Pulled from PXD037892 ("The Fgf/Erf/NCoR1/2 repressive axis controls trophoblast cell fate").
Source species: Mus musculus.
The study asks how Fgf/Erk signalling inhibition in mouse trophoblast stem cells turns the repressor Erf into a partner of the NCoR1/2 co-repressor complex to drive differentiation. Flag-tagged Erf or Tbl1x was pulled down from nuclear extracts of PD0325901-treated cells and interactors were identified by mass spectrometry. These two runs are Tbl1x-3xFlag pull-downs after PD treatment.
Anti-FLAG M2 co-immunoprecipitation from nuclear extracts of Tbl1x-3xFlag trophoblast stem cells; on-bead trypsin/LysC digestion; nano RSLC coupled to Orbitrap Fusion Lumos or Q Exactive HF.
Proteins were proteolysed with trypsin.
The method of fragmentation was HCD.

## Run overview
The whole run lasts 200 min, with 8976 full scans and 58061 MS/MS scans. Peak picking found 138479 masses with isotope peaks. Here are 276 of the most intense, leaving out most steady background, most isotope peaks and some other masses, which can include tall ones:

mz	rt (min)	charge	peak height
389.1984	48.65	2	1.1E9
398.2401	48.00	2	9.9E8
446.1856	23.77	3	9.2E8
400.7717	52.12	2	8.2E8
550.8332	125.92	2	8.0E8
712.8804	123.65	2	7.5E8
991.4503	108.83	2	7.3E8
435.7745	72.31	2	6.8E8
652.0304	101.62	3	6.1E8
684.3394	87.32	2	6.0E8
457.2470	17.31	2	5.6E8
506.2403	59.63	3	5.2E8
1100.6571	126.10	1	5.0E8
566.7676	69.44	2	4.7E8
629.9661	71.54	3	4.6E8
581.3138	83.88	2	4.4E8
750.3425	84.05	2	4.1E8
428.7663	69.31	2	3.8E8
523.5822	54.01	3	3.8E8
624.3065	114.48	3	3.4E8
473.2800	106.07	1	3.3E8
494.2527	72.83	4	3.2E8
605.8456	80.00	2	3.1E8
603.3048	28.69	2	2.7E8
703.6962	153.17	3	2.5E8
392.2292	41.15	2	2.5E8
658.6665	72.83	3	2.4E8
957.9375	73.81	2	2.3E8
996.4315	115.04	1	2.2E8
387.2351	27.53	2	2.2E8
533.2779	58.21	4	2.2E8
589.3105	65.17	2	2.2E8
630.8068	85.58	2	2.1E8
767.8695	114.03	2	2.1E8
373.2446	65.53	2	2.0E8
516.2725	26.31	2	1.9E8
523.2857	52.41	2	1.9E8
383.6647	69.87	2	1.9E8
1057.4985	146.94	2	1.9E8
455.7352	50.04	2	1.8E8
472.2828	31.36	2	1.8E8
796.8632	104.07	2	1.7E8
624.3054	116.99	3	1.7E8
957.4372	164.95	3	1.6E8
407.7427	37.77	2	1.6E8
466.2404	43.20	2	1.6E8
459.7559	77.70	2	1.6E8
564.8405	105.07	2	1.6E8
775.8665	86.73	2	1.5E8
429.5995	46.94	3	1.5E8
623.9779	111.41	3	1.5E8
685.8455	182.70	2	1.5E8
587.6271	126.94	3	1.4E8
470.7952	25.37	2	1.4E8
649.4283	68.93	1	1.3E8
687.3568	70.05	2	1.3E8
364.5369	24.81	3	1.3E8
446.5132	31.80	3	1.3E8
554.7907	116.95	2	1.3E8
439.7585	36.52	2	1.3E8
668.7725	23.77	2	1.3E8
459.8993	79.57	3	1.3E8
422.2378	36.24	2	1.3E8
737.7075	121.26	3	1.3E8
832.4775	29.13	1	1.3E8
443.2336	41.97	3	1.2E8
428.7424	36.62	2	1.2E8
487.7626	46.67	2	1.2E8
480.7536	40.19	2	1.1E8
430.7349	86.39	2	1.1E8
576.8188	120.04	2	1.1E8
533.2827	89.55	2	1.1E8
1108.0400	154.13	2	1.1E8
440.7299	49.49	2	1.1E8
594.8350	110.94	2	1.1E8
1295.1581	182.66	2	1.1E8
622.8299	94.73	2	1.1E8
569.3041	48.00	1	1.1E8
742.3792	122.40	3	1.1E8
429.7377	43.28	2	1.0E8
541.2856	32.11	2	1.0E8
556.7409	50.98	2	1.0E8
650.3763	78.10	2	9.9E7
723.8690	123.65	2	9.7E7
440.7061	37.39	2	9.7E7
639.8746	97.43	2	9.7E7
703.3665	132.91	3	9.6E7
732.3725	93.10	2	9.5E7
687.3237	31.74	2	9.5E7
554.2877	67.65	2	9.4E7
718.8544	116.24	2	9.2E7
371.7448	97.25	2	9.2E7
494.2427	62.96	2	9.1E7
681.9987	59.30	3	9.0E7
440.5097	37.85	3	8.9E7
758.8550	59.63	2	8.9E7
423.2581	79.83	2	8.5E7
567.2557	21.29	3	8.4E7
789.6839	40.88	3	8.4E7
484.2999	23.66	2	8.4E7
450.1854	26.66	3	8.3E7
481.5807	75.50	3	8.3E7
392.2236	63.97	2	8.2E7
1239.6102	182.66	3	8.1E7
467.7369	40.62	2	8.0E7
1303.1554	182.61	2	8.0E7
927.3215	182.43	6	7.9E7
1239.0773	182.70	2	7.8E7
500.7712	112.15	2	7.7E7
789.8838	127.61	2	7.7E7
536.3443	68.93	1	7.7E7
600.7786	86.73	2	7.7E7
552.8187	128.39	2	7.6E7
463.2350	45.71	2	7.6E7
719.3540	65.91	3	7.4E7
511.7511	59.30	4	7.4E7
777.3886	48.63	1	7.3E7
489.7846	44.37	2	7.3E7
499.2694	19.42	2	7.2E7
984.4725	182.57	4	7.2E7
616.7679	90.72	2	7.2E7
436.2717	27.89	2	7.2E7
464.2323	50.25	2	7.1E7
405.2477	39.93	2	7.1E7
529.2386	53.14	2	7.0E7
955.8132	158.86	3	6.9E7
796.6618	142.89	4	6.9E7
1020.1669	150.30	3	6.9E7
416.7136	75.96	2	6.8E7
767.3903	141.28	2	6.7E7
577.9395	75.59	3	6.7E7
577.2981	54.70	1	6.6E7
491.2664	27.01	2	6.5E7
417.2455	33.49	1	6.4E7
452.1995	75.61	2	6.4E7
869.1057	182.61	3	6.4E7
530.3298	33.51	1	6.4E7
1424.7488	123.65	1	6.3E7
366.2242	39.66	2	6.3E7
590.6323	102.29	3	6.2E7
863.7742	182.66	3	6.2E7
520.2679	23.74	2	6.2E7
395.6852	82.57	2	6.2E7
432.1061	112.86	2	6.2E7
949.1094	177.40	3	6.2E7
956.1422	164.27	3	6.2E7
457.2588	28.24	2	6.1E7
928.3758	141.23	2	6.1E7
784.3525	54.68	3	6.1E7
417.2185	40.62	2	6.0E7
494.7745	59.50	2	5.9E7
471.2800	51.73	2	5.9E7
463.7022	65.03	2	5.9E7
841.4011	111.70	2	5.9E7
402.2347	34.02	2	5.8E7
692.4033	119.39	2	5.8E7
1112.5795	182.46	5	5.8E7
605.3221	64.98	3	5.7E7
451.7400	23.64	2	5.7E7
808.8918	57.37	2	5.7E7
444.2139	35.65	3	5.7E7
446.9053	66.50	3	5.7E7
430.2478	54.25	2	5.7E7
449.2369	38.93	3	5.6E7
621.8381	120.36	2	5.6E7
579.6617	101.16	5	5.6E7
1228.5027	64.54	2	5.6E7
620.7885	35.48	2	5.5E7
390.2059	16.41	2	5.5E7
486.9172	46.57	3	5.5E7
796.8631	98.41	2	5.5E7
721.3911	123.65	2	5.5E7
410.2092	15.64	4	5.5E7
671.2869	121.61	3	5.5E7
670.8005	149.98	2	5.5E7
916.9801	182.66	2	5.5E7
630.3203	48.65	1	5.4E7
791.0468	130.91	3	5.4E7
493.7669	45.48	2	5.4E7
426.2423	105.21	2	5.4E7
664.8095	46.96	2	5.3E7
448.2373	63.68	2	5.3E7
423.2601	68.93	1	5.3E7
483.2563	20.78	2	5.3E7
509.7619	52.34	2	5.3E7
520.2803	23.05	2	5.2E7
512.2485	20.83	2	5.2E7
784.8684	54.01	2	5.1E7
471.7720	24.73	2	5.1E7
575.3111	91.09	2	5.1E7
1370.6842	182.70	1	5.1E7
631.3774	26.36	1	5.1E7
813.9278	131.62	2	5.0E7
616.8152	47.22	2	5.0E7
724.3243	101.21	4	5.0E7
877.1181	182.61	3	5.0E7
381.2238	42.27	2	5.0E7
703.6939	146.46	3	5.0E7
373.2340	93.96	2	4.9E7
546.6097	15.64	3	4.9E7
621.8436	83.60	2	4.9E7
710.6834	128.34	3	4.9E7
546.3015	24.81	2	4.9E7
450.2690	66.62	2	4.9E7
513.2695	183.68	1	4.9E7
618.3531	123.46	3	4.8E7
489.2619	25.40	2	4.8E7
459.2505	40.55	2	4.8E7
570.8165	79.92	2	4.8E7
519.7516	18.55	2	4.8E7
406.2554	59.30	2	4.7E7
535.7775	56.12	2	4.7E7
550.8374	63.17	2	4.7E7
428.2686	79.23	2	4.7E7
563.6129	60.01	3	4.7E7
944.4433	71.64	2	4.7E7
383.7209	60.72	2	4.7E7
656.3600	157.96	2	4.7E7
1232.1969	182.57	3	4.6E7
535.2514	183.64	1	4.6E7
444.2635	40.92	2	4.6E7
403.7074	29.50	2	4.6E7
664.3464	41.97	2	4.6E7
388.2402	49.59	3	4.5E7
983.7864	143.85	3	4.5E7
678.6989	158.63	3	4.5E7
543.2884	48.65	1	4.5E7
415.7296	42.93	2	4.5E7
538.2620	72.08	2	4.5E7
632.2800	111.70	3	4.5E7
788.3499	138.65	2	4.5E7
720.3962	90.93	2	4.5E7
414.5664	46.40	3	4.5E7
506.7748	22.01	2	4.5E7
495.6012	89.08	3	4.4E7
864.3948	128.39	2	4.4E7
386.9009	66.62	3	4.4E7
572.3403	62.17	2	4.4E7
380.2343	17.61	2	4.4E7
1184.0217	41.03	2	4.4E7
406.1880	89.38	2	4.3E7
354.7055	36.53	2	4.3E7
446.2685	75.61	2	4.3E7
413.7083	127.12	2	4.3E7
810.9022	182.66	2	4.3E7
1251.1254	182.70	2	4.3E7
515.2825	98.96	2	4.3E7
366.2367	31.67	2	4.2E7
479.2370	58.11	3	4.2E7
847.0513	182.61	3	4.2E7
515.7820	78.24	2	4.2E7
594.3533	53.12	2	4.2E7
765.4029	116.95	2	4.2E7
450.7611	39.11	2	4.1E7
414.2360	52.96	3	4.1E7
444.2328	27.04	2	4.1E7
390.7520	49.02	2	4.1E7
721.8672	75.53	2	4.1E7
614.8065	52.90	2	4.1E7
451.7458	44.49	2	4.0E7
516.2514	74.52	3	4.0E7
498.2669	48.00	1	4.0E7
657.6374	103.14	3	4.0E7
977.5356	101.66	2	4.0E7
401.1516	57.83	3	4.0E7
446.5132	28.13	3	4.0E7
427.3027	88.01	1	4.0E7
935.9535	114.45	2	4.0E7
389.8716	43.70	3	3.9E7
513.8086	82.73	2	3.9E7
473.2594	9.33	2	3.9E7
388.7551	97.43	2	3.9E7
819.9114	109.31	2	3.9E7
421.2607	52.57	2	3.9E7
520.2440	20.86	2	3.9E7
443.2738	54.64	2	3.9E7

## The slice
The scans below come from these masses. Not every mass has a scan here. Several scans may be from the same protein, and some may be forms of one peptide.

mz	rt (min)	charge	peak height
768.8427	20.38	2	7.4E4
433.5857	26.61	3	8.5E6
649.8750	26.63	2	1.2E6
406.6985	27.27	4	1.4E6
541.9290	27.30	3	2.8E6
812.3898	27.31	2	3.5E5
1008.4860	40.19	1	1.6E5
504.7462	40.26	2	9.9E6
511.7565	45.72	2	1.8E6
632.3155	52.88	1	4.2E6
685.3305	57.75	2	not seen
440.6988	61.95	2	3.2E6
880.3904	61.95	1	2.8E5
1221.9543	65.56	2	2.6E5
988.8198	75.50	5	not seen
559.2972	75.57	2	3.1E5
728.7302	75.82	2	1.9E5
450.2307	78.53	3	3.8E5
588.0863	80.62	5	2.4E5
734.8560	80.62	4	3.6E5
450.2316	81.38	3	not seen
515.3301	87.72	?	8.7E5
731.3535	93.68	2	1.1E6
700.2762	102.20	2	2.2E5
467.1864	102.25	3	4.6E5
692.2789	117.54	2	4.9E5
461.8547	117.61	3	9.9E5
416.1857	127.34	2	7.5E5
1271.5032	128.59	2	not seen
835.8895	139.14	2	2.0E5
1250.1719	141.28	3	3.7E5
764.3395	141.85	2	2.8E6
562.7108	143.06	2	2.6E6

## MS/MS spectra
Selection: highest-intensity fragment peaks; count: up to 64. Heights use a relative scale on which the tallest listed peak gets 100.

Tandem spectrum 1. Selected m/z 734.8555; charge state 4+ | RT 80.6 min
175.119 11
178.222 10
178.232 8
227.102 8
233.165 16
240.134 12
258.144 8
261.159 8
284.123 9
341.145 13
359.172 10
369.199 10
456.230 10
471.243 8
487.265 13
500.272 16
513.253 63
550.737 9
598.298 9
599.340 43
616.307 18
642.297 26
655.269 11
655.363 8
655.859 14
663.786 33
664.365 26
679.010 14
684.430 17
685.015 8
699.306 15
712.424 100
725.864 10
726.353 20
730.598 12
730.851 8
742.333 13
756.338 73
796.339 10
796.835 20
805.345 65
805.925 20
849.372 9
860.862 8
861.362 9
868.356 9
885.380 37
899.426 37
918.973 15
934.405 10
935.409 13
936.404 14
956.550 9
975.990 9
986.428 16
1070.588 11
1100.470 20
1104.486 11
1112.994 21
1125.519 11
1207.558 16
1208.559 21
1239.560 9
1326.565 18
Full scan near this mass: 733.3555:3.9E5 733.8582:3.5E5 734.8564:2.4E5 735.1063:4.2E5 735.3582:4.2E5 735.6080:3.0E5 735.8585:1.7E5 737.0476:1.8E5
Fragment ions: y1 = 175.12, int EP = 227.10, b2-H2O = 240.13, b2 = 258.14, int PDA = 284.12, int PEN = 341.15, int PFN = 359.17, y3 = 369.20, y4 = 456.23, int EEIV = 471.24, int PFNK = 487.27, b4 = 500.27, y5 = 513.25, y10++ = 550.74, b5 = 599.34, int PFNKE = 616.31, y6 = 642.30, y12-NH3++ = 655.27, b11-H2O++ = 655.36, b11-NH3++ = 655.86, y12++ = 663.79, b11++ = 664.37, a6 = 684.43, y13++ = 699.31, b6 = 712.42, precursor-NH3++++ = 730.60, precursor-NH3++++ isotope = 730.85, y20+++ = 742.33, y7 = 756.34, y15-H2O++ = 796.34, y15-NH3++ = 796.84, y15++ = 805.35, b14++ = 805.93, y16-H2O++ = 860.86, y16-H2O++ isotope = 861.36, y8-NH3 = 868.36, y8 = 885.38, b16++ = 918.97, b8 = 956.55, b17++ = 975.99, y9 = 986.43, b9 = 1070.59, y10 = 1100.47, y20-NH3++ = 1104.49, y20++ = 1112.99, y12 = 1326.57
Top hit: KEEIVIPFNKEPDAPENTENEGSGHR (confidence 0.99)

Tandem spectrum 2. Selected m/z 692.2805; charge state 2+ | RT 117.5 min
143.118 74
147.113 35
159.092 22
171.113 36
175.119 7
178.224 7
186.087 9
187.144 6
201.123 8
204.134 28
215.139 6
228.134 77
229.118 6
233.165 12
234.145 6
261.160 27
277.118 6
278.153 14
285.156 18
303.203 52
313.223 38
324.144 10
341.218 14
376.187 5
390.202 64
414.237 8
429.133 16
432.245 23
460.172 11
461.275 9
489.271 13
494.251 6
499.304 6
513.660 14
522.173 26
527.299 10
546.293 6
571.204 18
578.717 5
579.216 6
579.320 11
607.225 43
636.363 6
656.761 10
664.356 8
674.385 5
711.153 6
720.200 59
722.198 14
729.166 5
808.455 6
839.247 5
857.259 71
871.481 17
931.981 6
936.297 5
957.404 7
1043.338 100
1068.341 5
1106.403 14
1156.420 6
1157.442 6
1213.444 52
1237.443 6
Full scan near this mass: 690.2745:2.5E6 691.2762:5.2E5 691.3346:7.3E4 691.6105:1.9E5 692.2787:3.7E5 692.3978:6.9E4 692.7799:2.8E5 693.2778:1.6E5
Fragment ions: a2 = 143.12, y1 = 147.11, imm. W = 159.09, b2 = 171.11, b3 = 228.13, y2 = 278.15, a4 = 313.22, int WH = 324.14, b4 = 341.22, y7++ = 429.13, int GIWH = 494.25, a5 = 499.30, y8-NH3++ = 513.66, y8++ = 522.17, b5 = 527.30, y5 = 571.20, y9++ = 578.72, y9++ isotope = 579.22, y10++ = 607.23, a6 = 636.36, y11++ = 656.76, b6 = 664.36, y6 = 720.20, y7-H2O = 839.25, y7 = 857.26, b9 = 957.40, y8 = 1043.34, b10 = 1106.40, y9 = 1156.42, y10 = 1213.44, b11 = 1237.44
Top hit: AVGIWHC[+45.9877]GSC[+45.9877]MK (confidence 0.99)

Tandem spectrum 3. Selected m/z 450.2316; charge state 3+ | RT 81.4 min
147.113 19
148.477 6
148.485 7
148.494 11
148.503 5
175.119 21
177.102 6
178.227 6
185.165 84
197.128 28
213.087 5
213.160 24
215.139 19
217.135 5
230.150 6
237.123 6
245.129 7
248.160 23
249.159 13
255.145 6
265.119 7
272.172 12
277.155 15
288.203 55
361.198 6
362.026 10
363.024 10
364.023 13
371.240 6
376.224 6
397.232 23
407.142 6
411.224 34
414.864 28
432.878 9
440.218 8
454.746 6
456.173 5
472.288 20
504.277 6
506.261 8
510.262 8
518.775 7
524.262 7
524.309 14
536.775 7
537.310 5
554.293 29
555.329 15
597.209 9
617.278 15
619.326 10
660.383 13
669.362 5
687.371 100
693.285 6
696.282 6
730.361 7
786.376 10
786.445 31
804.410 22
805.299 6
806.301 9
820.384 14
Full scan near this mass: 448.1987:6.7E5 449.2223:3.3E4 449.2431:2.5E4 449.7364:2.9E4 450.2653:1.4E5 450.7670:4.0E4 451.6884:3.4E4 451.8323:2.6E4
Fragment ions: y1 = 175.12, y2-NH3 = 255.15, y2 = 272.17, y3 = 371.24, b3 = 407.14, y4 = 472.29, y5-CH4SO = 555.33, b5 = 617.28, y5 = 619.33, b6 = 730.36
Top hit: KC[+45.9877]EPIIM[+15.9949]TVPR (confidence 0.90)

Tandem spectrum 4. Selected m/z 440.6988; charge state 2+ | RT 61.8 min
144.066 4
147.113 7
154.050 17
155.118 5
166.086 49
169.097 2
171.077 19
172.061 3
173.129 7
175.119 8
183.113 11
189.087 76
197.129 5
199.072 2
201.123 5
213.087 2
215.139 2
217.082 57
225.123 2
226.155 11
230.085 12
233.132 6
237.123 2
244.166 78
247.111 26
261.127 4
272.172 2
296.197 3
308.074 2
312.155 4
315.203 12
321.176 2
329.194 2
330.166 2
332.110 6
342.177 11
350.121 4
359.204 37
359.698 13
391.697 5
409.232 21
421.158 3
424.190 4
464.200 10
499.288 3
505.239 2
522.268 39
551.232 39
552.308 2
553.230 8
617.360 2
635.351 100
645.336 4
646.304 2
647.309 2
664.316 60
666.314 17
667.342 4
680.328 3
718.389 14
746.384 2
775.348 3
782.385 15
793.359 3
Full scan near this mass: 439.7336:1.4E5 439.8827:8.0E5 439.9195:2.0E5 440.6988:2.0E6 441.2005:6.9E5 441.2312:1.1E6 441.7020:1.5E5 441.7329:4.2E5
Fragment ions: y1 = 147.11, int AP = 169.10, int LS-CO = 173.13, int LS-H2O = 183.11, a2 = 189.09, b2-H2O = 199.07, int LS = 201.12, b2 = 217.08, y2-H2O = 226.16, y2 = 244.17, int SC[+45.9877]A = 308.07, b3-H2O = 312.16, y3 = 315.20, b3 = 330.17, int LSC[+45.9877]-H2O = 332.11, int LSC[+45.9877] = 350.12, int LSC[+45.9877]A = 421.16, y4 = 464.20, y5 = 551.23, y6-H2O = 646.30, y6 = 664.32, y7-H2O = 775.35, y7 = 793.36
Top hit: SELSC[+45.9877]APK (confidence 0.99)
Probably co-isolated: VM[+15.9949]LYPSR (2+), giving y1 = 175.12, b2 = 247.11, y3 = 359.20, y4 = 522.27, y5 = 635.35, y6 = 782.39

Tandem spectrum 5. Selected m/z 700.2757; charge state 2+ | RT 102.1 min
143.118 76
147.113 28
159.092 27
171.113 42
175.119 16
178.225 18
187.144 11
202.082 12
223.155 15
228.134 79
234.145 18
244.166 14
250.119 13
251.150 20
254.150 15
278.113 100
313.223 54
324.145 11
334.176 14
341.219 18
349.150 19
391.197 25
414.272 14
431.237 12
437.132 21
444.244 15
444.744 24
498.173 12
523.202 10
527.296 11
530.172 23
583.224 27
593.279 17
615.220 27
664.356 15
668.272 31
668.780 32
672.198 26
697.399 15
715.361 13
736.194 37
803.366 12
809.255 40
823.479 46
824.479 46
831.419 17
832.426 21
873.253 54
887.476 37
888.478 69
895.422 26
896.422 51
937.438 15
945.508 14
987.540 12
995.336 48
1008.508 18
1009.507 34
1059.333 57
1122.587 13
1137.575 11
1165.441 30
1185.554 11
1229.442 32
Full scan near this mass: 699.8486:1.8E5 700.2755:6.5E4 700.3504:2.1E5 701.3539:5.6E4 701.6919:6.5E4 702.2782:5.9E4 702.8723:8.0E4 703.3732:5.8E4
Relative to scan 2, this peptide measures about 15.99 Da heavier. The peaks in common include that scan's b2, b3, b4, b5, b6 and y1. Shifted by that mass, divided by the ion's charge: that scan's y6 to 736.19, y7 to 873.25, y7++ to 437.13, y8 to 1059.33, y10 to 1229.44.
Fragment ions: a2 = 143.12, y1 = 147.11, imm. W = 159.09, b2 = 171.11, b3 = 228.13, a4 = 313.22, b4 = 341.22, y7++ = 437.13, y5-CH4SO = 523.20, b5 = 527.30, y4 = 530.17, y10-CH4SO++ = 583.22, y10++ = 615.22, b6 = 664.36, precursor-CH4SO++ = 668.27, precursor-CH4SO++ isotope = 668.78, y6-CH4SO = 672.20, y6 = 736.19, y7-CH4SO = 809.26, y7 = 873.25, y8-CH4SO = 995.34, y8 = 1059.33, y10-CH4SO = 1165.44, y10 = 1229.44
Top hit: AVGIWHC[+45.9877]GSC[+45.9877]M[+15.9949]K (confidence 0.99)

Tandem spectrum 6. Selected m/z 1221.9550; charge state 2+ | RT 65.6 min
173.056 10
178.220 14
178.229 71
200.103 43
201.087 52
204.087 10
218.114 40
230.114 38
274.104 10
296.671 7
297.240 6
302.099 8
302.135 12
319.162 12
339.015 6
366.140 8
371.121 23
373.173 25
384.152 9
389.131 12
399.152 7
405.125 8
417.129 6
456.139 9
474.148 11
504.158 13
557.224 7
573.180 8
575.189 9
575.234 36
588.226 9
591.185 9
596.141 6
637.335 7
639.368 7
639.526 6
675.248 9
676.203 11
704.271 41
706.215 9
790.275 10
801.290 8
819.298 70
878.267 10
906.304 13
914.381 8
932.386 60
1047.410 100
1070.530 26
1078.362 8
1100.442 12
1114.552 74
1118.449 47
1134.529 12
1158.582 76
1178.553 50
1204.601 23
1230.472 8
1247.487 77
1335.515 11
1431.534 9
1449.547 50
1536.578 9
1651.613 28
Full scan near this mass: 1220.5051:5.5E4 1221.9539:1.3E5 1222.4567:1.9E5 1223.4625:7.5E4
Fragment ions: int DG = 173.06, y2-H2O = 200.10, y2-NH3 = 201.09, y2 = 218.11, int TQ = 230.11, int GDT = 274.10, int DGE = 302.10, y3-NH3 = 302.14, y3 = 319.16, b3 = 373.17, int SDGE = 389.13, int SDSD = 405.13, b5-H2O = 557.22, b5 = 575.23, y6-H2O = 588.23, b6 = 704.27, b7-H2O = 801.29, b7 = 819.30, b8-H2O = 914.38, b8 = 932.39, b9 = 1047.41, b10-H2O = 1100.44, b10 = 1118.45, b11-NH3 = 1230.47, b11 = 1247.49, b13-H2O = 1431.53, b13 = 1449.55, b14 = 1536.58, b15 = 1651.61
Top hit: KEDSDEDLDAESDSDGEDGDTQA (confidence 0.99)

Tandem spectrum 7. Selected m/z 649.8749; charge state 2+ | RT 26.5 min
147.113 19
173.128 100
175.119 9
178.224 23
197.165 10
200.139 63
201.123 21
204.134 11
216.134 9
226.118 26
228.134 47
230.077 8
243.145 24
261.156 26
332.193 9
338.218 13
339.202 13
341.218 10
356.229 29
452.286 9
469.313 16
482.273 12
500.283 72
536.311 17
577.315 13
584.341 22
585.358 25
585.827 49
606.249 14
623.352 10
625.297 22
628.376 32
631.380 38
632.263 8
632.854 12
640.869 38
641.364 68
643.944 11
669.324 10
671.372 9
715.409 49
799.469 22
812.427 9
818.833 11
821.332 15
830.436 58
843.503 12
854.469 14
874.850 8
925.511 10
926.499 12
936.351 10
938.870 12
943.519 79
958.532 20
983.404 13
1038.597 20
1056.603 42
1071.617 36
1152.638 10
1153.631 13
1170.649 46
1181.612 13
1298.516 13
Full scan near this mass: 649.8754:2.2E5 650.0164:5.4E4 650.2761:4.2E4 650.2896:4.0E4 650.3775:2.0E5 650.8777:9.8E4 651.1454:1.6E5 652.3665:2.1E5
Fragment ions: y1 = 147.11, int NI-CO = 200.14, int SK = 216.13, b2-NH3 = 226.12, int NI = 228.13, b2 = 243.15, y2 = 261.16, y3 = 332.19, b3-H2O = 338.22, b3-NH3 = 339.20, int NIL = 341.22, b3 = 356.23, b4-NH3 = 452.29, b4 = 469.31, y5 = 500.28, y11-NH3++ = 577.32, b5 = 584.34, y11++ = 585.83, y6 = 628.38, precursor-H2O++ = 640.87, precursor-NH3++ = 641.36, b6 = 671.37, y7 = 715.41, b7 = 799.47, y8-H2O = 812.43, y8 = 830.44, y9-H2O = 925.51, y9-NH3 = 926.50, y9 = 943.52, b10 = 1038.60, y10 = 1056.60, b11 = 1152.64, y11-NH3 = 1153.63, y11 = 1170.65
Top hit: KNILDSKPAANK (confidence 0.99)

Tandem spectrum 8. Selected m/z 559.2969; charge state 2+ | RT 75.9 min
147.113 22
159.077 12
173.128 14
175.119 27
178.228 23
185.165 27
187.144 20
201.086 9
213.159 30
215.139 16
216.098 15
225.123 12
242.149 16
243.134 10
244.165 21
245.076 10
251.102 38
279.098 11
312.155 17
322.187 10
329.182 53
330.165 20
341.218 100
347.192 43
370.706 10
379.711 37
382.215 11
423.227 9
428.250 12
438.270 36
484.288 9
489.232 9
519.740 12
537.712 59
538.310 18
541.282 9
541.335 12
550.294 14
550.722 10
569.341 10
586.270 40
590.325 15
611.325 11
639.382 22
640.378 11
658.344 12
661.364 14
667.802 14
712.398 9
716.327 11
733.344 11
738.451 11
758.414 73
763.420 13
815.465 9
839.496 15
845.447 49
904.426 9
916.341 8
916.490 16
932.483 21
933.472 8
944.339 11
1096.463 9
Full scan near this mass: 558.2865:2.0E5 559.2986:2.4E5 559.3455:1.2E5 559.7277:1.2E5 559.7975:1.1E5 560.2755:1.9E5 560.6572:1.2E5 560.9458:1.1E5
Fragment ions: y1 = 147.11, y2 = 244.17, a2 = 251.10, b2 = 279.10, y3 = 341.22, precursor-H2O++ = 550.29, y6 = 639.38, y7 = 738.45, y8 = 839.50
Top hit: DYTVAQVPPK (confidence 0.98)

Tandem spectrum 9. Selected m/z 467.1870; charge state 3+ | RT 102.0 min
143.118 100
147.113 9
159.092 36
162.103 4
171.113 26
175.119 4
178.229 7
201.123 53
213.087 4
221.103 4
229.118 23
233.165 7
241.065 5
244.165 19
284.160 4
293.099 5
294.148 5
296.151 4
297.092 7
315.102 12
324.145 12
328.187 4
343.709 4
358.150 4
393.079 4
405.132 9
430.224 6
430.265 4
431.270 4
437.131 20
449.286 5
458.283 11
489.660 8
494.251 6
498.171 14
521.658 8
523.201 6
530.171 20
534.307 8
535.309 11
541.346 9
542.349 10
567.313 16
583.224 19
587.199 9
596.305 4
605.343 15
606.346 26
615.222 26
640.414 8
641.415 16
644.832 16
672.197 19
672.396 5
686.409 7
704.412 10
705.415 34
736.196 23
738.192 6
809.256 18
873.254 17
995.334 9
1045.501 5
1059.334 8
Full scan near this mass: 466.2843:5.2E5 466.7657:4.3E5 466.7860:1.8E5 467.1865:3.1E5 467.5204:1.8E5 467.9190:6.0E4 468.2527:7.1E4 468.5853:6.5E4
The same neutral mass as scan 5, at another charge and at about the same time. Recurring here: scan 5's b2, y1, y6, y7, y7++, y8 and y10++.
Fragment ions: a2 = 143.12, y1 = 147.11, imm. W = 159.09, b2 = 171.11, y2 = 294.15, y7-CH4SO++ = 405.13, y7++ = 437.13, int GIWH = 494.25, y8-NH3++ = 521.66, y5-CH4SO = 523.20, y10-CH4SO++ = 583.22, y5 = 587.20, y10++ = 615.22, y6-CH4SO = 672.20, y6 = 736.20, y7-CH4SO = 809.26, y7 = 873.25, y8-CH4SO = 995.33, y8 = 1059.33
Top hit: AVGIWHC[+45.9877]GSC[+45.9877]M[+15.9949]K (confidence 0.99)
Probably co-isolated: DIVALM[+15.9949]VR (2+), giving y1 = 175.12, b2 = 229.12, b3 = 328.19, y4 = 534.31, y5 = 605.34, y6 = 704.41

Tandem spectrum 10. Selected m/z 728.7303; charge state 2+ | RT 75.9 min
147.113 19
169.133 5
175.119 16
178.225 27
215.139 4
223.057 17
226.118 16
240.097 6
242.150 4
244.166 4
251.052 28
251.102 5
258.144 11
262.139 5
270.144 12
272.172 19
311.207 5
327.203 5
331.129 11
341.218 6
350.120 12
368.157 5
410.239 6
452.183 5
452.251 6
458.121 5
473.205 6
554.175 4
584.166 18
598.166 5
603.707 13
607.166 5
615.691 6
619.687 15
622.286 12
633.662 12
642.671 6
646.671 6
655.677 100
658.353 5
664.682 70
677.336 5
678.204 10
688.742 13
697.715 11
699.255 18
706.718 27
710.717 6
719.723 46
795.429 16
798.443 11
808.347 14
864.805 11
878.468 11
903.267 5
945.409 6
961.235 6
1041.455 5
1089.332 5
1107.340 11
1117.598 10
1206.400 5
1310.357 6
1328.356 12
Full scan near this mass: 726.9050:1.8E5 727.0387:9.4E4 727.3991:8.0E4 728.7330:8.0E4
Fragment ions: -
Top hit: no confident match

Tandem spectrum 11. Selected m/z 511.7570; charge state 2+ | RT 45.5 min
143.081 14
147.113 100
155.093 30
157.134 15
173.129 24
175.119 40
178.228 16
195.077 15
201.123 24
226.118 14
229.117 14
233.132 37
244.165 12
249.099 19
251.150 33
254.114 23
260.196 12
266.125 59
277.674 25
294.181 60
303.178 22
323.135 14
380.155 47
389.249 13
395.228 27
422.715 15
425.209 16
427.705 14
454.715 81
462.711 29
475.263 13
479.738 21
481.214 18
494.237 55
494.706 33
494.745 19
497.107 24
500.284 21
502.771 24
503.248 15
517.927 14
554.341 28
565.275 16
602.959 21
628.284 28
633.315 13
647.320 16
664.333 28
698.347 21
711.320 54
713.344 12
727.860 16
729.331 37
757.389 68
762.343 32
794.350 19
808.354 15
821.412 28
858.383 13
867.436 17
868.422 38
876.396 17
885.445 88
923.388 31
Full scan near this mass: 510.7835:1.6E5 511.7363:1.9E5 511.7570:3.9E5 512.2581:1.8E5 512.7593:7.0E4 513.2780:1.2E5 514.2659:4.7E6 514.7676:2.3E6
Fragment ions: y1 = 147.11, b2-NH3 = 249.10, b2 = 266.13, y2 = 294.18, y3 = 395.23, b4 = 481.21, precursor-NH3++ = 503.25, b5 = 628.28, b6-H2O = 711.32, b6 = 729.33, y6 = 757.39, b7-H2O = 858.38, y7-H2O = 867.44, y7-NH3 = 868.42, b7 = 876.40, y7 = 885.45
Top hit: HQNTFTFK (confidence 0.99)

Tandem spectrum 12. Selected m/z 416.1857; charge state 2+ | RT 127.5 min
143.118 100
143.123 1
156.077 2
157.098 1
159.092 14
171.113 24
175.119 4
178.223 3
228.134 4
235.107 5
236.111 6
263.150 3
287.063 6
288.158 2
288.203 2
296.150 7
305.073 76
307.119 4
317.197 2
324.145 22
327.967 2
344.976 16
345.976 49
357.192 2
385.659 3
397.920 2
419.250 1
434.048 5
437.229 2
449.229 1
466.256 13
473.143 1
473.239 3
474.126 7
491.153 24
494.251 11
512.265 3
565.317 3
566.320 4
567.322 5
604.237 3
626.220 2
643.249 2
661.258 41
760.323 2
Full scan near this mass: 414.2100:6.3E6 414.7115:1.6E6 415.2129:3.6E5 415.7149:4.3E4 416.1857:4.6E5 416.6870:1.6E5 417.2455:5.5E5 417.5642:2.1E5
Relative to scan 2, the neutral mass is about 552.19 Da lighter. Recurring here: that scan's b2 and b3. Moved by the same mass: that scan's y7 to 305.07 (y2 here), y8 to 491.15 (y3 here), y9 to 604.24 (y4 here), y10 to 661.26 (y5 here).
Fragment ions: a2 = 143.12, int VG = 157.10, imm. W = 159.09, b2 = 171.11, b3 = 228.13, y2-H2O = 287.06, int WH-CO = 296.15, y2 = 305.07, int WH = 324.15, int GIW = 357.19, int IWH = 437.23, y3-H2O = 473.14, y3 = 491.15, int GIWH = 494.25, y4 = 604.24, y5 = 661.26, y6 = 760.32
Top hit: AVGIWHC[+45.9877] (confidence 0.99)

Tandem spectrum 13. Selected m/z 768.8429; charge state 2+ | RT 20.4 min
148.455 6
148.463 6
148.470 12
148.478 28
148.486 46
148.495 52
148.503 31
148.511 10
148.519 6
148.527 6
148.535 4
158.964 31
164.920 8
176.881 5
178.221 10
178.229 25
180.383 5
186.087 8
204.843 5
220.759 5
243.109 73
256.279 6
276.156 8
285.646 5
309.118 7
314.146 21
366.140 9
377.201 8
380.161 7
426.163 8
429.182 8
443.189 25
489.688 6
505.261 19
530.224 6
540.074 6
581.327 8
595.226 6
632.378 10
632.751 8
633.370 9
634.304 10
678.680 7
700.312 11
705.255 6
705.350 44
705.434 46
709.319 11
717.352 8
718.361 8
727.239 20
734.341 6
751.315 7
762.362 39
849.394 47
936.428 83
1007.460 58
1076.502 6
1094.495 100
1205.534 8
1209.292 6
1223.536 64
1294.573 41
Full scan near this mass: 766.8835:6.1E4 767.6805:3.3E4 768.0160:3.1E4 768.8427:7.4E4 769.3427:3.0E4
Fragment ions: int GQ = 186.09, b3 = 243.11, y2 = 276.16, b4 = 314.15, y3 = 377.20, b5-NH3 = 426.16, b5 = 443.19, y4 = 505.26, b6 = 530.22, y5 = 634.30, y7 = 762.36, y8 = 849.39, y9 = 936.43, y10 = 1007.46, y11 = 1094.50, y12-H2O = 1205.53, y12 = 1223.54, y13 = 1294.57
Top hit: GGQAESASSGAEQTEK (confidence 0.99)

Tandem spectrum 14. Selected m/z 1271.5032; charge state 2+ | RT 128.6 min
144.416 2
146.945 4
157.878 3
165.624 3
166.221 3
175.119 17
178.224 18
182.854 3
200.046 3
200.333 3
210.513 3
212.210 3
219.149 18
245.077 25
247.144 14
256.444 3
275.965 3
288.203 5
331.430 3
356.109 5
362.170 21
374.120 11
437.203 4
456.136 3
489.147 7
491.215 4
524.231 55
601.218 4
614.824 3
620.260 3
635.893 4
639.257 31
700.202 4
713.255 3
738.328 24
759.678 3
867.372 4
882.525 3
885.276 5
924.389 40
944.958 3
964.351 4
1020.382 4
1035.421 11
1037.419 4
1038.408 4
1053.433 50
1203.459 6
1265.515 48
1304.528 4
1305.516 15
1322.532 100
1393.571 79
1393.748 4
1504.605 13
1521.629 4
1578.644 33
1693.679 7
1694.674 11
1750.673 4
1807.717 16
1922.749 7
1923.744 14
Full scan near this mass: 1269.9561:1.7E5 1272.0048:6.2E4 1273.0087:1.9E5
Fragment ions: y1 = 175.12, a2 = 219.15, int DE = 245.08, b2 = 247.14, y2 = 288.20, int DEE-H2O = 356.11, b3 = 362.17, int DEE = 374.12, y3 = 437.20, int DEED = 489.15, b4 = 491.22, y4 = 524.23, b5 = 620.26, y5 = 639.26, y6 = 738.33, y7 = 867.37, y8 = 924.39, b9 = 964.35, y9-H2O = 1035.42, y9 = 1053.43, y11 = 1265.52, y12-H2O = 1304.53, y12-NH3 = 1305.52, y12 = 1322.53, y13 = 1393.57, y14-NH3 = 1504.61, y14 = 1521.63, y15 = 1578.64, y16 = 1693.68, y16 isotope = 1694.67, y18 = 1807.72, y19 = 1922.75, y19 isotope = 1923.74
Top hit: FVDEEDGGDGQAGPDEGEVDSC[+45.9877]LR (confidence 0.99)

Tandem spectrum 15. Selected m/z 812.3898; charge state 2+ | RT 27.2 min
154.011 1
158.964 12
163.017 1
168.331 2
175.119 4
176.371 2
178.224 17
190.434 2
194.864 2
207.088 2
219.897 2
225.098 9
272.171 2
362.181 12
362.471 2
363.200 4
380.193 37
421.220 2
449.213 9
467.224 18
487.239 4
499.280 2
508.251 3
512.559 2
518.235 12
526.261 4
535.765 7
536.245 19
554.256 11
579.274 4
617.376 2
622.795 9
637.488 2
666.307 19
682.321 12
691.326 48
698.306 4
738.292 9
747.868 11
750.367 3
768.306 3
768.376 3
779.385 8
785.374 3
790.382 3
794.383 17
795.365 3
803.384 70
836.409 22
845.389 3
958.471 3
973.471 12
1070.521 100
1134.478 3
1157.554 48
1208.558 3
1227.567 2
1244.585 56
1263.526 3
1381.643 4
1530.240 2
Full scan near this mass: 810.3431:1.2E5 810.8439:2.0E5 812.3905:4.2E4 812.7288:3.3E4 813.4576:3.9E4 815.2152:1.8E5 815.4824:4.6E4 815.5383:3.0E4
Fragment ions: y1 = 175.12, int HS-H2O = 207.09, int HS = 225.10, b3-H2O = 362.18, y3 = 363.20, b3 = 380.19, b4-H2O = 449.21, b4 = 467.22, y9++ = 487.24, a5 = 526.26, y10++ = 535.77, b5-H2O = 536.25, b5 = 554.26, y5 = 579.27, y12++ = 622.80, y6 = 666.31, y13-H2O++ = 682.32, y13++ = 691.33, y14++ = 747.87, y7 = 779.39, precursor-H2O++ = 803.38, y8 = 836.41, b8 = 845.39, b9 = 958.47, y9 = 973.47, y10 = 1070.52, y11 = 1157.55, y12-NH3 = 1227.57, y12 = 1244.59, y13 = 1381.64
Top hit: ELHSSPHGLSSESTR (confidence 0.99)

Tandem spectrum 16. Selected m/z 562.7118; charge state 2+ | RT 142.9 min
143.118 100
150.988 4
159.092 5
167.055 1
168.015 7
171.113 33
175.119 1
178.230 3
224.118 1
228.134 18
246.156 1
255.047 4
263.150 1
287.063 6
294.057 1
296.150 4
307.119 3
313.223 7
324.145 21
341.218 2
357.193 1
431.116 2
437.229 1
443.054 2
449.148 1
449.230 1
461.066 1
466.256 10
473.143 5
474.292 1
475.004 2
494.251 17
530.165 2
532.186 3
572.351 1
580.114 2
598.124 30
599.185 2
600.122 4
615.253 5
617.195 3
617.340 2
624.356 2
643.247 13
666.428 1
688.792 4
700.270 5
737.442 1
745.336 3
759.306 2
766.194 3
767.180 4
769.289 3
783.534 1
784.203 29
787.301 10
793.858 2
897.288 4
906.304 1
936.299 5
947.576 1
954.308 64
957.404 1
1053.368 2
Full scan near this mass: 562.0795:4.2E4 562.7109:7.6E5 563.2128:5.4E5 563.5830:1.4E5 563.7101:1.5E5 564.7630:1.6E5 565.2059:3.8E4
Compared with scan 2, the neutral mass is about 259.14 Da lighter. The peaks in common include scan 2's b2, b3, b4 and b9. Shifted by that mass, divided by the ion's charge: scan 2's y6 to 461.07 (y4 here), y7 to 598.12 (y5 here), y8 to 784.20 (y6 here), y9 to 897.29 (y7 here), y9++ to 449.15 (y7++ here).
Fragment ions: a2 = 143.12, imm. W = 159.09, y1 = 168.02, b2 = 171.11, b3 = 228.13, y2 = 255.05, int HC[+45.9877] = 287.06, y3-H2O = 294.06, int WH-CO = 296.15, a4 = 313.22, int WH = 324.15, b4 = 341.22, int GIW = 357.19, int HC[+45.9877]GS = 431.12, int IWH = 437.23, y4-H2O = 443.05, y7++ = 449.15, y4 = 461.07, int WHC[+45.9877] = 473.14, int GIWH = 494.25, int WHC[+45.9877]G = 530.17, y5-H2O = 580.11, y5 = 598.12, y6-H2O = 766.19, y6 = 784.20, y7 = 897.29, y8-H2O = 936.30, y8 = 954.31, b9 = 957.40, y9 = 1053.37
Top hit: AVGIWHC[+45.9877]GSC[+45.9877] (confidence 0.99)

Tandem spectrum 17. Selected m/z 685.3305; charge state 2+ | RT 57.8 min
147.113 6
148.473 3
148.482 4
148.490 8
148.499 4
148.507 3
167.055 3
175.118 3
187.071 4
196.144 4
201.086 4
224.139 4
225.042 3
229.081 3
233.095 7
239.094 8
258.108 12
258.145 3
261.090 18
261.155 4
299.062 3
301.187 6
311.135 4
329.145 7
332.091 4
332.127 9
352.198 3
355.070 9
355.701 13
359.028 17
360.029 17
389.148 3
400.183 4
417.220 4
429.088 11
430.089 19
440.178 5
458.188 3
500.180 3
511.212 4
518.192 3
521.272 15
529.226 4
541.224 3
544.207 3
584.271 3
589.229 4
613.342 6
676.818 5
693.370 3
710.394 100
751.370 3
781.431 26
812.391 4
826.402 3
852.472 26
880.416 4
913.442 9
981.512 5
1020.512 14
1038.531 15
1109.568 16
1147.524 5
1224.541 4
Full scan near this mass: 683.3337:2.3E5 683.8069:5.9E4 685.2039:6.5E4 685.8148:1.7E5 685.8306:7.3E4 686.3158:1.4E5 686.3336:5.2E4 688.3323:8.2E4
Fragment ions: y1 = 175.12, int GE = 187.07, int EA = 201.09, a2 = 233.10, int EAG = 258.11, b2 = 261.09, int AGEA = 329.15, b3 = 332.13, y8++ = 355.70, b4 = 389.15, y5 = 417.22, b5-H2O = 500.18, b5 = 518.19, b6 = 589.23, y7 = 613.34, precursor-NH3++ = 676.82, y8-NH3 = 693.37, y8 = 710.39, y9 = 781.43, y10 = 852.47, y11 = 981.51, y12 = 1038.53, y13 = 1109.57
Top hit: MEAGEAAPPVGAGGR (confidence 0.99)

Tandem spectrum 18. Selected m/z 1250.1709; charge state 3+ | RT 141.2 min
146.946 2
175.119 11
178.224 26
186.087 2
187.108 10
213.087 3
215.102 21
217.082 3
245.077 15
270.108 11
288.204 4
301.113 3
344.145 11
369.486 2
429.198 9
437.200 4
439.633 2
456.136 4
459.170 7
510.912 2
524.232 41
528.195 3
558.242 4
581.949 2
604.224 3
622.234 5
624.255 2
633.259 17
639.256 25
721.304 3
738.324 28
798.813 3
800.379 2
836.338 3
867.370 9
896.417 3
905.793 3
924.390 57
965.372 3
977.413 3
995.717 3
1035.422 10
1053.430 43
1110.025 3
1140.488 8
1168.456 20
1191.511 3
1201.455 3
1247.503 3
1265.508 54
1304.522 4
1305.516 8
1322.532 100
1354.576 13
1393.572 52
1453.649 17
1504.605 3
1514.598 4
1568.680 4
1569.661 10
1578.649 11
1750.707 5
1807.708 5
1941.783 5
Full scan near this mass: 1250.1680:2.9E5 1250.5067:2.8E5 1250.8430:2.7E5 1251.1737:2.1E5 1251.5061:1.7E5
Compared with scan 14, the neutral mass is about 1206.50 Da heavier. Shared peaks include that scan's y7, y8, y9, y11, y12, y13, y15 and y18. Shifted by that mass: scan 14's b2 to 1453.65 (b12 here), b3 to 1568.68 (b13 here).
Fragment ions: y1 = 175.12, int GQ = 186.09, a2 = 187.11, int PD = 213.09, b2 = 215.10, int DE-CO = 217.08, int DE = 245.08, int GPD = 270.11, y2 = 288.20, int DGQ = 301.11, int VDE = 344.15, b4 = 429.20, y3 = 437.20, int DVDE = 459.17, y4 = 524.23, int PDEGE = 528.20, b5 = 558.24, y5-NH3 = 622.23, y11-H2O++ = 624.26, y11++ = 633.26, y5 = 639.26, b6 = 721.30, y6 = 738.32, b7 = 836.34, y7 = 867.37, y8 = 924.39, b8 = 965.37, y9-H2O = 1035.42, y9 = 1053.43, y10 = 1168.46, y11-H2O = 1247.50, y11 = 1265.51, y12-H2O = 1304.52, y12-NH3 = 1305.52, y12 = 1322.53, b11 = 1354.58, y13 = 1393.57, b12 = 1453.65, y14-NH3 = 1504.61, y28++ = 1514.60, b13 = 1568.68, y15 = 1578.65, y17 = 1750.71, y18 = 1807.71, b16 = 1941.78
Top hit: VDVDEYDENKFVDEEDGGDGQAGPDEGEVDSC[+45.9877]LR (confidence 0.99)

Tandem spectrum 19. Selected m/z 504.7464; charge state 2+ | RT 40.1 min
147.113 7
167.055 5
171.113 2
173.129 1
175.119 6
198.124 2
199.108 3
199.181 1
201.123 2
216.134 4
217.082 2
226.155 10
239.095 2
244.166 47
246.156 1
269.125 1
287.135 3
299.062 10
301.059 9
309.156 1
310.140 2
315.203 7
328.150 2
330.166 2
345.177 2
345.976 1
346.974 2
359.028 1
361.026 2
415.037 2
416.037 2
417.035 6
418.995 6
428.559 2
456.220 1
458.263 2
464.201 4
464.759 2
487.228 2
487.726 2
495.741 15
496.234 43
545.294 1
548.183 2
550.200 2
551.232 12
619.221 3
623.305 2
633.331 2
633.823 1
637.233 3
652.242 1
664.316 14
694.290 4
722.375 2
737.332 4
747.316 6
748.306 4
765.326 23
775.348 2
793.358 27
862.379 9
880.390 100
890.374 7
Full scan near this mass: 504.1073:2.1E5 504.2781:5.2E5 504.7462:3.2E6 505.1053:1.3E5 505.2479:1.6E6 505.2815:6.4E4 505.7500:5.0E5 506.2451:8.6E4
Relative to scan 4, this peptide measures about 128.10 Da heavier. Recurring here: scan 4's y1, y2, y3, y4, y5, y6 and y7. Moved by the same mass: scan 4's b2 to 345.18 (b3 here), b3 to 458.26 (b4 here).
Fragment ions: y1 = 147.11, int LS-CO = 173.13, b2-H2O = 198.12, b2-NH3 = 199.11, int LS = 201.12, b2 = 216.13, int SE = 217.08, y2-H2O = 226.16, y2 = 244.17, y3 = 315.20, b3-NH3 = 328.15, int SEL = 330.17, b3 = 345.18, b4 = 458.26, y4 = 464.20, precursor-H2O++ = 495.74, precursor-NH3++ = 496.23, b5 = 545.29, y5 = 551.23, y6 = 664.32, b6 = 694.29, a7 = 737.33, b7-H2O = 747.32, b7-NH3 = 748.31, b7 = 765.33, y7-H2O = 775.35, y7 = 793.36, b8 = 862.38, y8 = 880.39
Top hit: KSELSC[+45.9877]APK (confidence 0.99)

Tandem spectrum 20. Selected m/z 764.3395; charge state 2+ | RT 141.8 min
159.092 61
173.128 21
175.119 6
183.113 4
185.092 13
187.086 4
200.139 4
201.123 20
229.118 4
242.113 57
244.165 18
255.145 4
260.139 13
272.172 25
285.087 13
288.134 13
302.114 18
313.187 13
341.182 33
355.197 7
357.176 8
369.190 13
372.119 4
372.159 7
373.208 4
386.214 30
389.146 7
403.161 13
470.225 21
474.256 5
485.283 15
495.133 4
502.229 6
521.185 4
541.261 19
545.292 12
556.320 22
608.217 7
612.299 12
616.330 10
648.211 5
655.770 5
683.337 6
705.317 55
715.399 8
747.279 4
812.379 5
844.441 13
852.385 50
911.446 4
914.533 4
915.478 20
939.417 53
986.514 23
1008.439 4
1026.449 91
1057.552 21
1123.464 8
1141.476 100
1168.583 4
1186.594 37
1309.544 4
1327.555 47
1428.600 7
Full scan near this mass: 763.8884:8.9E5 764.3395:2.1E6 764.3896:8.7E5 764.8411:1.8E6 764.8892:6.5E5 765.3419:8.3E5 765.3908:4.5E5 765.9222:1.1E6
Fragment ions: imm. W = 159.09, a2 = 173.13, y1 = 175.12, b2-H2O = 183.11, b2 = 201.12, y2-NH3 = 255.15, int TW-CO = 260.14, y2 = 272.17, int TW = 288.13, int WD = 302.11, b3-H2O = 369.19, y3 = 386.21, int WDS = 389.15, int TWD = 403.16, y4 = 485.28, b4 = 502.23, y5 = 556.32, y11-NH3++ = 655.77, y6 = 705.32, y7 = 852.39, y8 = 939.42, y9-H2O = 1008.44, y9 = 1026.45, y10-H2O = 1123.46, y10 = 1141.48, y11-H2O = 1309.54, y11 = 1327.56, y12 = 1428.60
Top hit: VTWDSSFC[+45.9877]AVNPR (confidence 0.99)

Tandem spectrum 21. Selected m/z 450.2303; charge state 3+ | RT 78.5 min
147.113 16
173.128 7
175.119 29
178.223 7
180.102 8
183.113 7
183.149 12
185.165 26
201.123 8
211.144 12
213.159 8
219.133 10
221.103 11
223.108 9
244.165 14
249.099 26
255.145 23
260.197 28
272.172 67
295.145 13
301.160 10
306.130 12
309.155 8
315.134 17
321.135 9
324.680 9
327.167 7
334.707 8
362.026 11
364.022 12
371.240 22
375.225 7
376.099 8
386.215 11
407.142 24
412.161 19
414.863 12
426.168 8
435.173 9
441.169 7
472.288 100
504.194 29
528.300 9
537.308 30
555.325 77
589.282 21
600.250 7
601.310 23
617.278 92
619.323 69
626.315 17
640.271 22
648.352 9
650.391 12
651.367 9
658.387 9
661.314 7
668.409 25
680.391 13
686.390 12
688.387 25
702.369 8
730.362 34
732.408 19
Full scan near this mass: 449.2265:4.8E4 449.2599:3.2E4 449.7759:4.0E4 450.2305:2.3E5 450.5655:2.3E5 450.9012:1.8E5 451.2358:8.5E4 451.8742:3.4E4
Same precursor as scan 3, but 3 min earlier. Recurring here: that scan's b3, b5, b6, y1, y2, y3, y4 and y5.
Fragment ions: int TV-CO = 173.13, y1 = 175.12, int TV-H2O = 183.11, int PI-CO = 183.15, int TV = 201.12, int PI = 211.14, y2-NH3 = 255.15, y2 = 272.17, y5-H2O++ = 301.16, y3 = 371.24, int C[+45.9877]EP = 376.10, b3 = 407.14, y4 = 472.29, b4 = 504.19, y5-CH4SO = 555.33, a5 = 589.28, b5-NH3 = 600.25, y5-H2O = 601.31, b5 = 617.28, y5 = 619.32, y6-CH4SO = 668.41, a6 = 702.37, b6 = 730.36, y6 = 732.41
Top hit: KC[+45.9877]EPIIM[+15.9949]TVPR (confidence 0.99)

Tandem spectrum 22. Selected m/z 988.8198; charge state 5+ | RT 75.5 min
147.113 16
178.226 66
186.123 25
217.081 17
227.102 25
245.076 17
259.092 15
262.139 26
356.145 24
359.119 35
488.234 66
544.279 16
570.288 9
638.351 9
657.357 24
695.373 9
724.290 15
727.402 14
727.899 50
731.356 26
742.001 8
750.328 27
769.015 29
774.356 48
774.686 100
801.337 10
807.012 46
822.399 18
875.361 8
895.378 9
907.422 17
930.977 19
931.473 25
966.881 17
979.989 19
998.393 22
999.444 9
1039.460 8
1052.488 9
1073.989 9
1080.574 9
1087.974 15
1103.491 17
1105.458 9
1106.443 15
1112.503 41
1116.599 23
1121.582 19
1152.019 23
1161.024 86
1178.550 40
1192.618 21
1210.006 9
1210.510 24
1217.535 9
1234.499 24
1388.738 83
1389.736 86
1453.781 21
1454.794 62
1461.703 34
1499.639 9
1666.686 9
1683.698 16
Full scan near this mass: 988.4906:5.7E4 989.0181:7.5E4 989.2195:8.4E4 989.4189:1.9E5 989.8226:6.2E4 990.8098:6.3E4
Fragment ions: -
Top hit: no confident match

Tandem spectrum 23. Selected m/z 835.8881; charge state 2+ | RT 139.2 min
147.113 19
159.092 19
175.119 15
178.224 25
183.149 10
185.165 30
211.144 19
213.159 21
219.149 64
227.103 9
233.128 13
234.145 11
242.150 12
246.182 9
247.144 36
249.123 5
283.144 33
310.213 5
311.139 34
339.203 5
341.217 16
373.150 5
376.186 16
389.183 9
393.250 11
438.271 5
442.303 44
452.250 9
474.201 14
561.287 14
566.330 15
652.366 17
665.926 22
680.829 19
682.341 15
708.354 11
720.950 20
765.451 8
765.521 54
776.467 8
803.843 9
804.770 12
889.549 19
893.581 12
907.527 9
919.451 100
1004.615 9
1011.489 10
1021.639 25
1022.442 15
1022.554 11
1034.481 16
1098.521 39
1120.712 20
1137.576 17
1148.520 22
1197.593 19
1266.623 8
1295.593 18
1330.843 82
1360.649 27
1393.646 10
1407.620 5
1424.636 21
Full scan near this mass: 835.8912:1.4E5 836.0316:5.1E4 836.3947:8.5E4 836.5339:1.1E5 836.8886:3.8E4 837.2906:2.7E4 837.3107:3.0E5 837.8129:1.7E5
Fragment ions: y1 = 147.11, a2 = 219.15, b2 = 247.14, b3 = 376.19, int FNDP = 474.20, y5 = 561.29, y6 = 708.35, y8 = 919.45, y9 = 1034.48, y10 = 1148.52, y11 = 1295.59, y12 = 1424.64
Top hit: FVEFNDPNFGDELK (confidence 0.99)
Probably co-isolated: VIQPLVQQPILPVVK (2+), giving b2 = 213.16, y2 = 246.18, b3 = 341.22, b4 = 438.27, y4 = 442.30, y7 = 765.52, y8 = 893.58, y9 = 1021.64, y10 = 1120.71, y12 = 1330.84

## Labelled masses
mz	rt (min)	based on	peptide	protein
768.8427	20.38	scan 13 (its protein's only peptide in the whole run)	GGQAESASSGAEQTEK	Zbtb17 (rests on one peptide)
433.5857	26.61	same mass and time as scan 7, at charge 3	KNILDSKPAANK	Coro1c
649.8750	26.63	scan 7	KNILDSKPAANK	Coro1c
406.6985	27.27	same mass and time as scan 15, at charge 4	ELHSSPHGLSSESTR	Kctd17
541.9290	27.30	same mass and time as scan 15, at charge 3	ELHSSPHGLSSESTR	Kctd17
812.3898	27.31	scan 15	ELHSSPHGLSSESTR	Kctd17
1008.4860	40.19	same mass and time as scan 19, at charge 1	KSELSC[+45.9877]APK	Coro1c
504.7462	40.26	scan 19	KSELSC[+45.9877]APK	Coro1c
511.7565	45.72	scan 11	HQNTFTFK	Uncharacterized protein C9orf85 homolog (Q9CQ90)
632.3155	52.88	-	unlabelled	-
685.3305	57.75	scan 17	MEAGEAAPPVGAGGR	Kctd17
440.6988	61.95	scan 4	SELSC[+45.9877]APK	Coro1c
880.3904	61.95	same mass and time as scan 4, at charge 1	SELSC[+45.9877]APK	Coro1c
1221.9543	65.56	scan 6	KEDSDEDLDAESDSDGEDGDTQA	Uncharacterized protein C9orf85 homolog (Q9CQ90)
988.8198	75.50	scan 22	unlabelled	-
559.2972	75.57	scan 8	DYTVAQVPPK	Kctd17
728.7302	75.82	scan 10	unlabelled	-
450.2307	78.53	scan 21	KC[+45.9877]EPIIM[+15.9949]TVPR	Coro1c (or a close relative)
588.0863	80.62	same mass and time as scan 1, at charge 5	KEEIVIPFNKEPDAPENTENEGSGHR	Uncharacterized protein C9orf85 homolog (Q9CQ90)
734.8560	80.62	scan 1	KEEIVIPFNKEPDAPENTENEGSGHR	Uncharacterized protein C9orf85 homolog (Q9CQ90)
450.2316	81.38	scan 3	KC[+45.9877]EPIIM[+15.9949]TVPR	Coro1c (or a close relative)
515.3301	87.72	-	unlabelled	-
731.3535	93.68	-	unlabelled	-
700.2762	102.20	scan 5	AVGIWHC[+45.9877]GSC[+45.9877]M[+15.9949]K	Rpl37a
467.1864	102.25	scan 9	AVGIWHC[+45.9877]GSC[+45.9877]M[+15.9949]K	Rpl37a
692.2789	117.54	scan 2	AVGIWHC[+45.9877]GSC[+45.9877]MK	Rpl37a
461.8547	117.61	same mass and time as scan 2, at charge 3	AVGIWHC[+45.9877]GSC[+45.9877]MK	Rpl37a
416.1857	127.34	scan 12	AVGIWHC[+45.9877]	Rpl37a
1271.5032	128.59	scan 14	FVDEEDGGDGQAGPDEGEVDSC[+45.9877]LR	Arpc5
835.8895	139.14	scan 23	FVEFNDPNFGDELK	Trrap
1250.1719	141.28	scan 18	VDVDEYDENKFVDEEDGGDGQAGPDEGEVDSC[+45.9877]LR	Arpc5
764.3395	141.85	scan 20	VTWDSSFC[+45.9877]AVNPR	Coro1c
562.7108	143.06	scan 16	AVGIWHC[+45.9877]GSC[+45.9877]	Rpl37a

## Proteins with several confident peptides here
- Scans 1, 6 and 11: 3 peptides of Uncharacterized protein C9orf85 homolog (Q9CQ90). These scans cover residues 16-23, 102-127 and 133-155 of its 155 residues.
- Scans 2, 5, 9, 12 and 16: 3 peptides of Large ribosomal subunit protein eL43 (Rpl37a, P61514). These scans cover residues 51-62 of its 92 residues.
- Scans 3, 4, 7, 19, 20 and 21: 5 peptides of Coronin-1C (Coro1c, Q9WUM4). These scans cover residues 32-44, 342-352 and 407-427 of its 474 residues. 1 of the peptides could also come from a close relative.
- Scans 8, 15 and 17: 3 peptides of Potassium channel tetramerisation domain containing 17 (Kctd17, E0CYQ0). These scans cover residues 3-17, 125-134 and 187-201 of its 289 residues.
- Scans 14 and 18: 2 peptides of Actin-related protein 2/3 complex subunit 5 (Arpc5, Q9CPW4). These scans cover residues 14-47 of its 151 residues.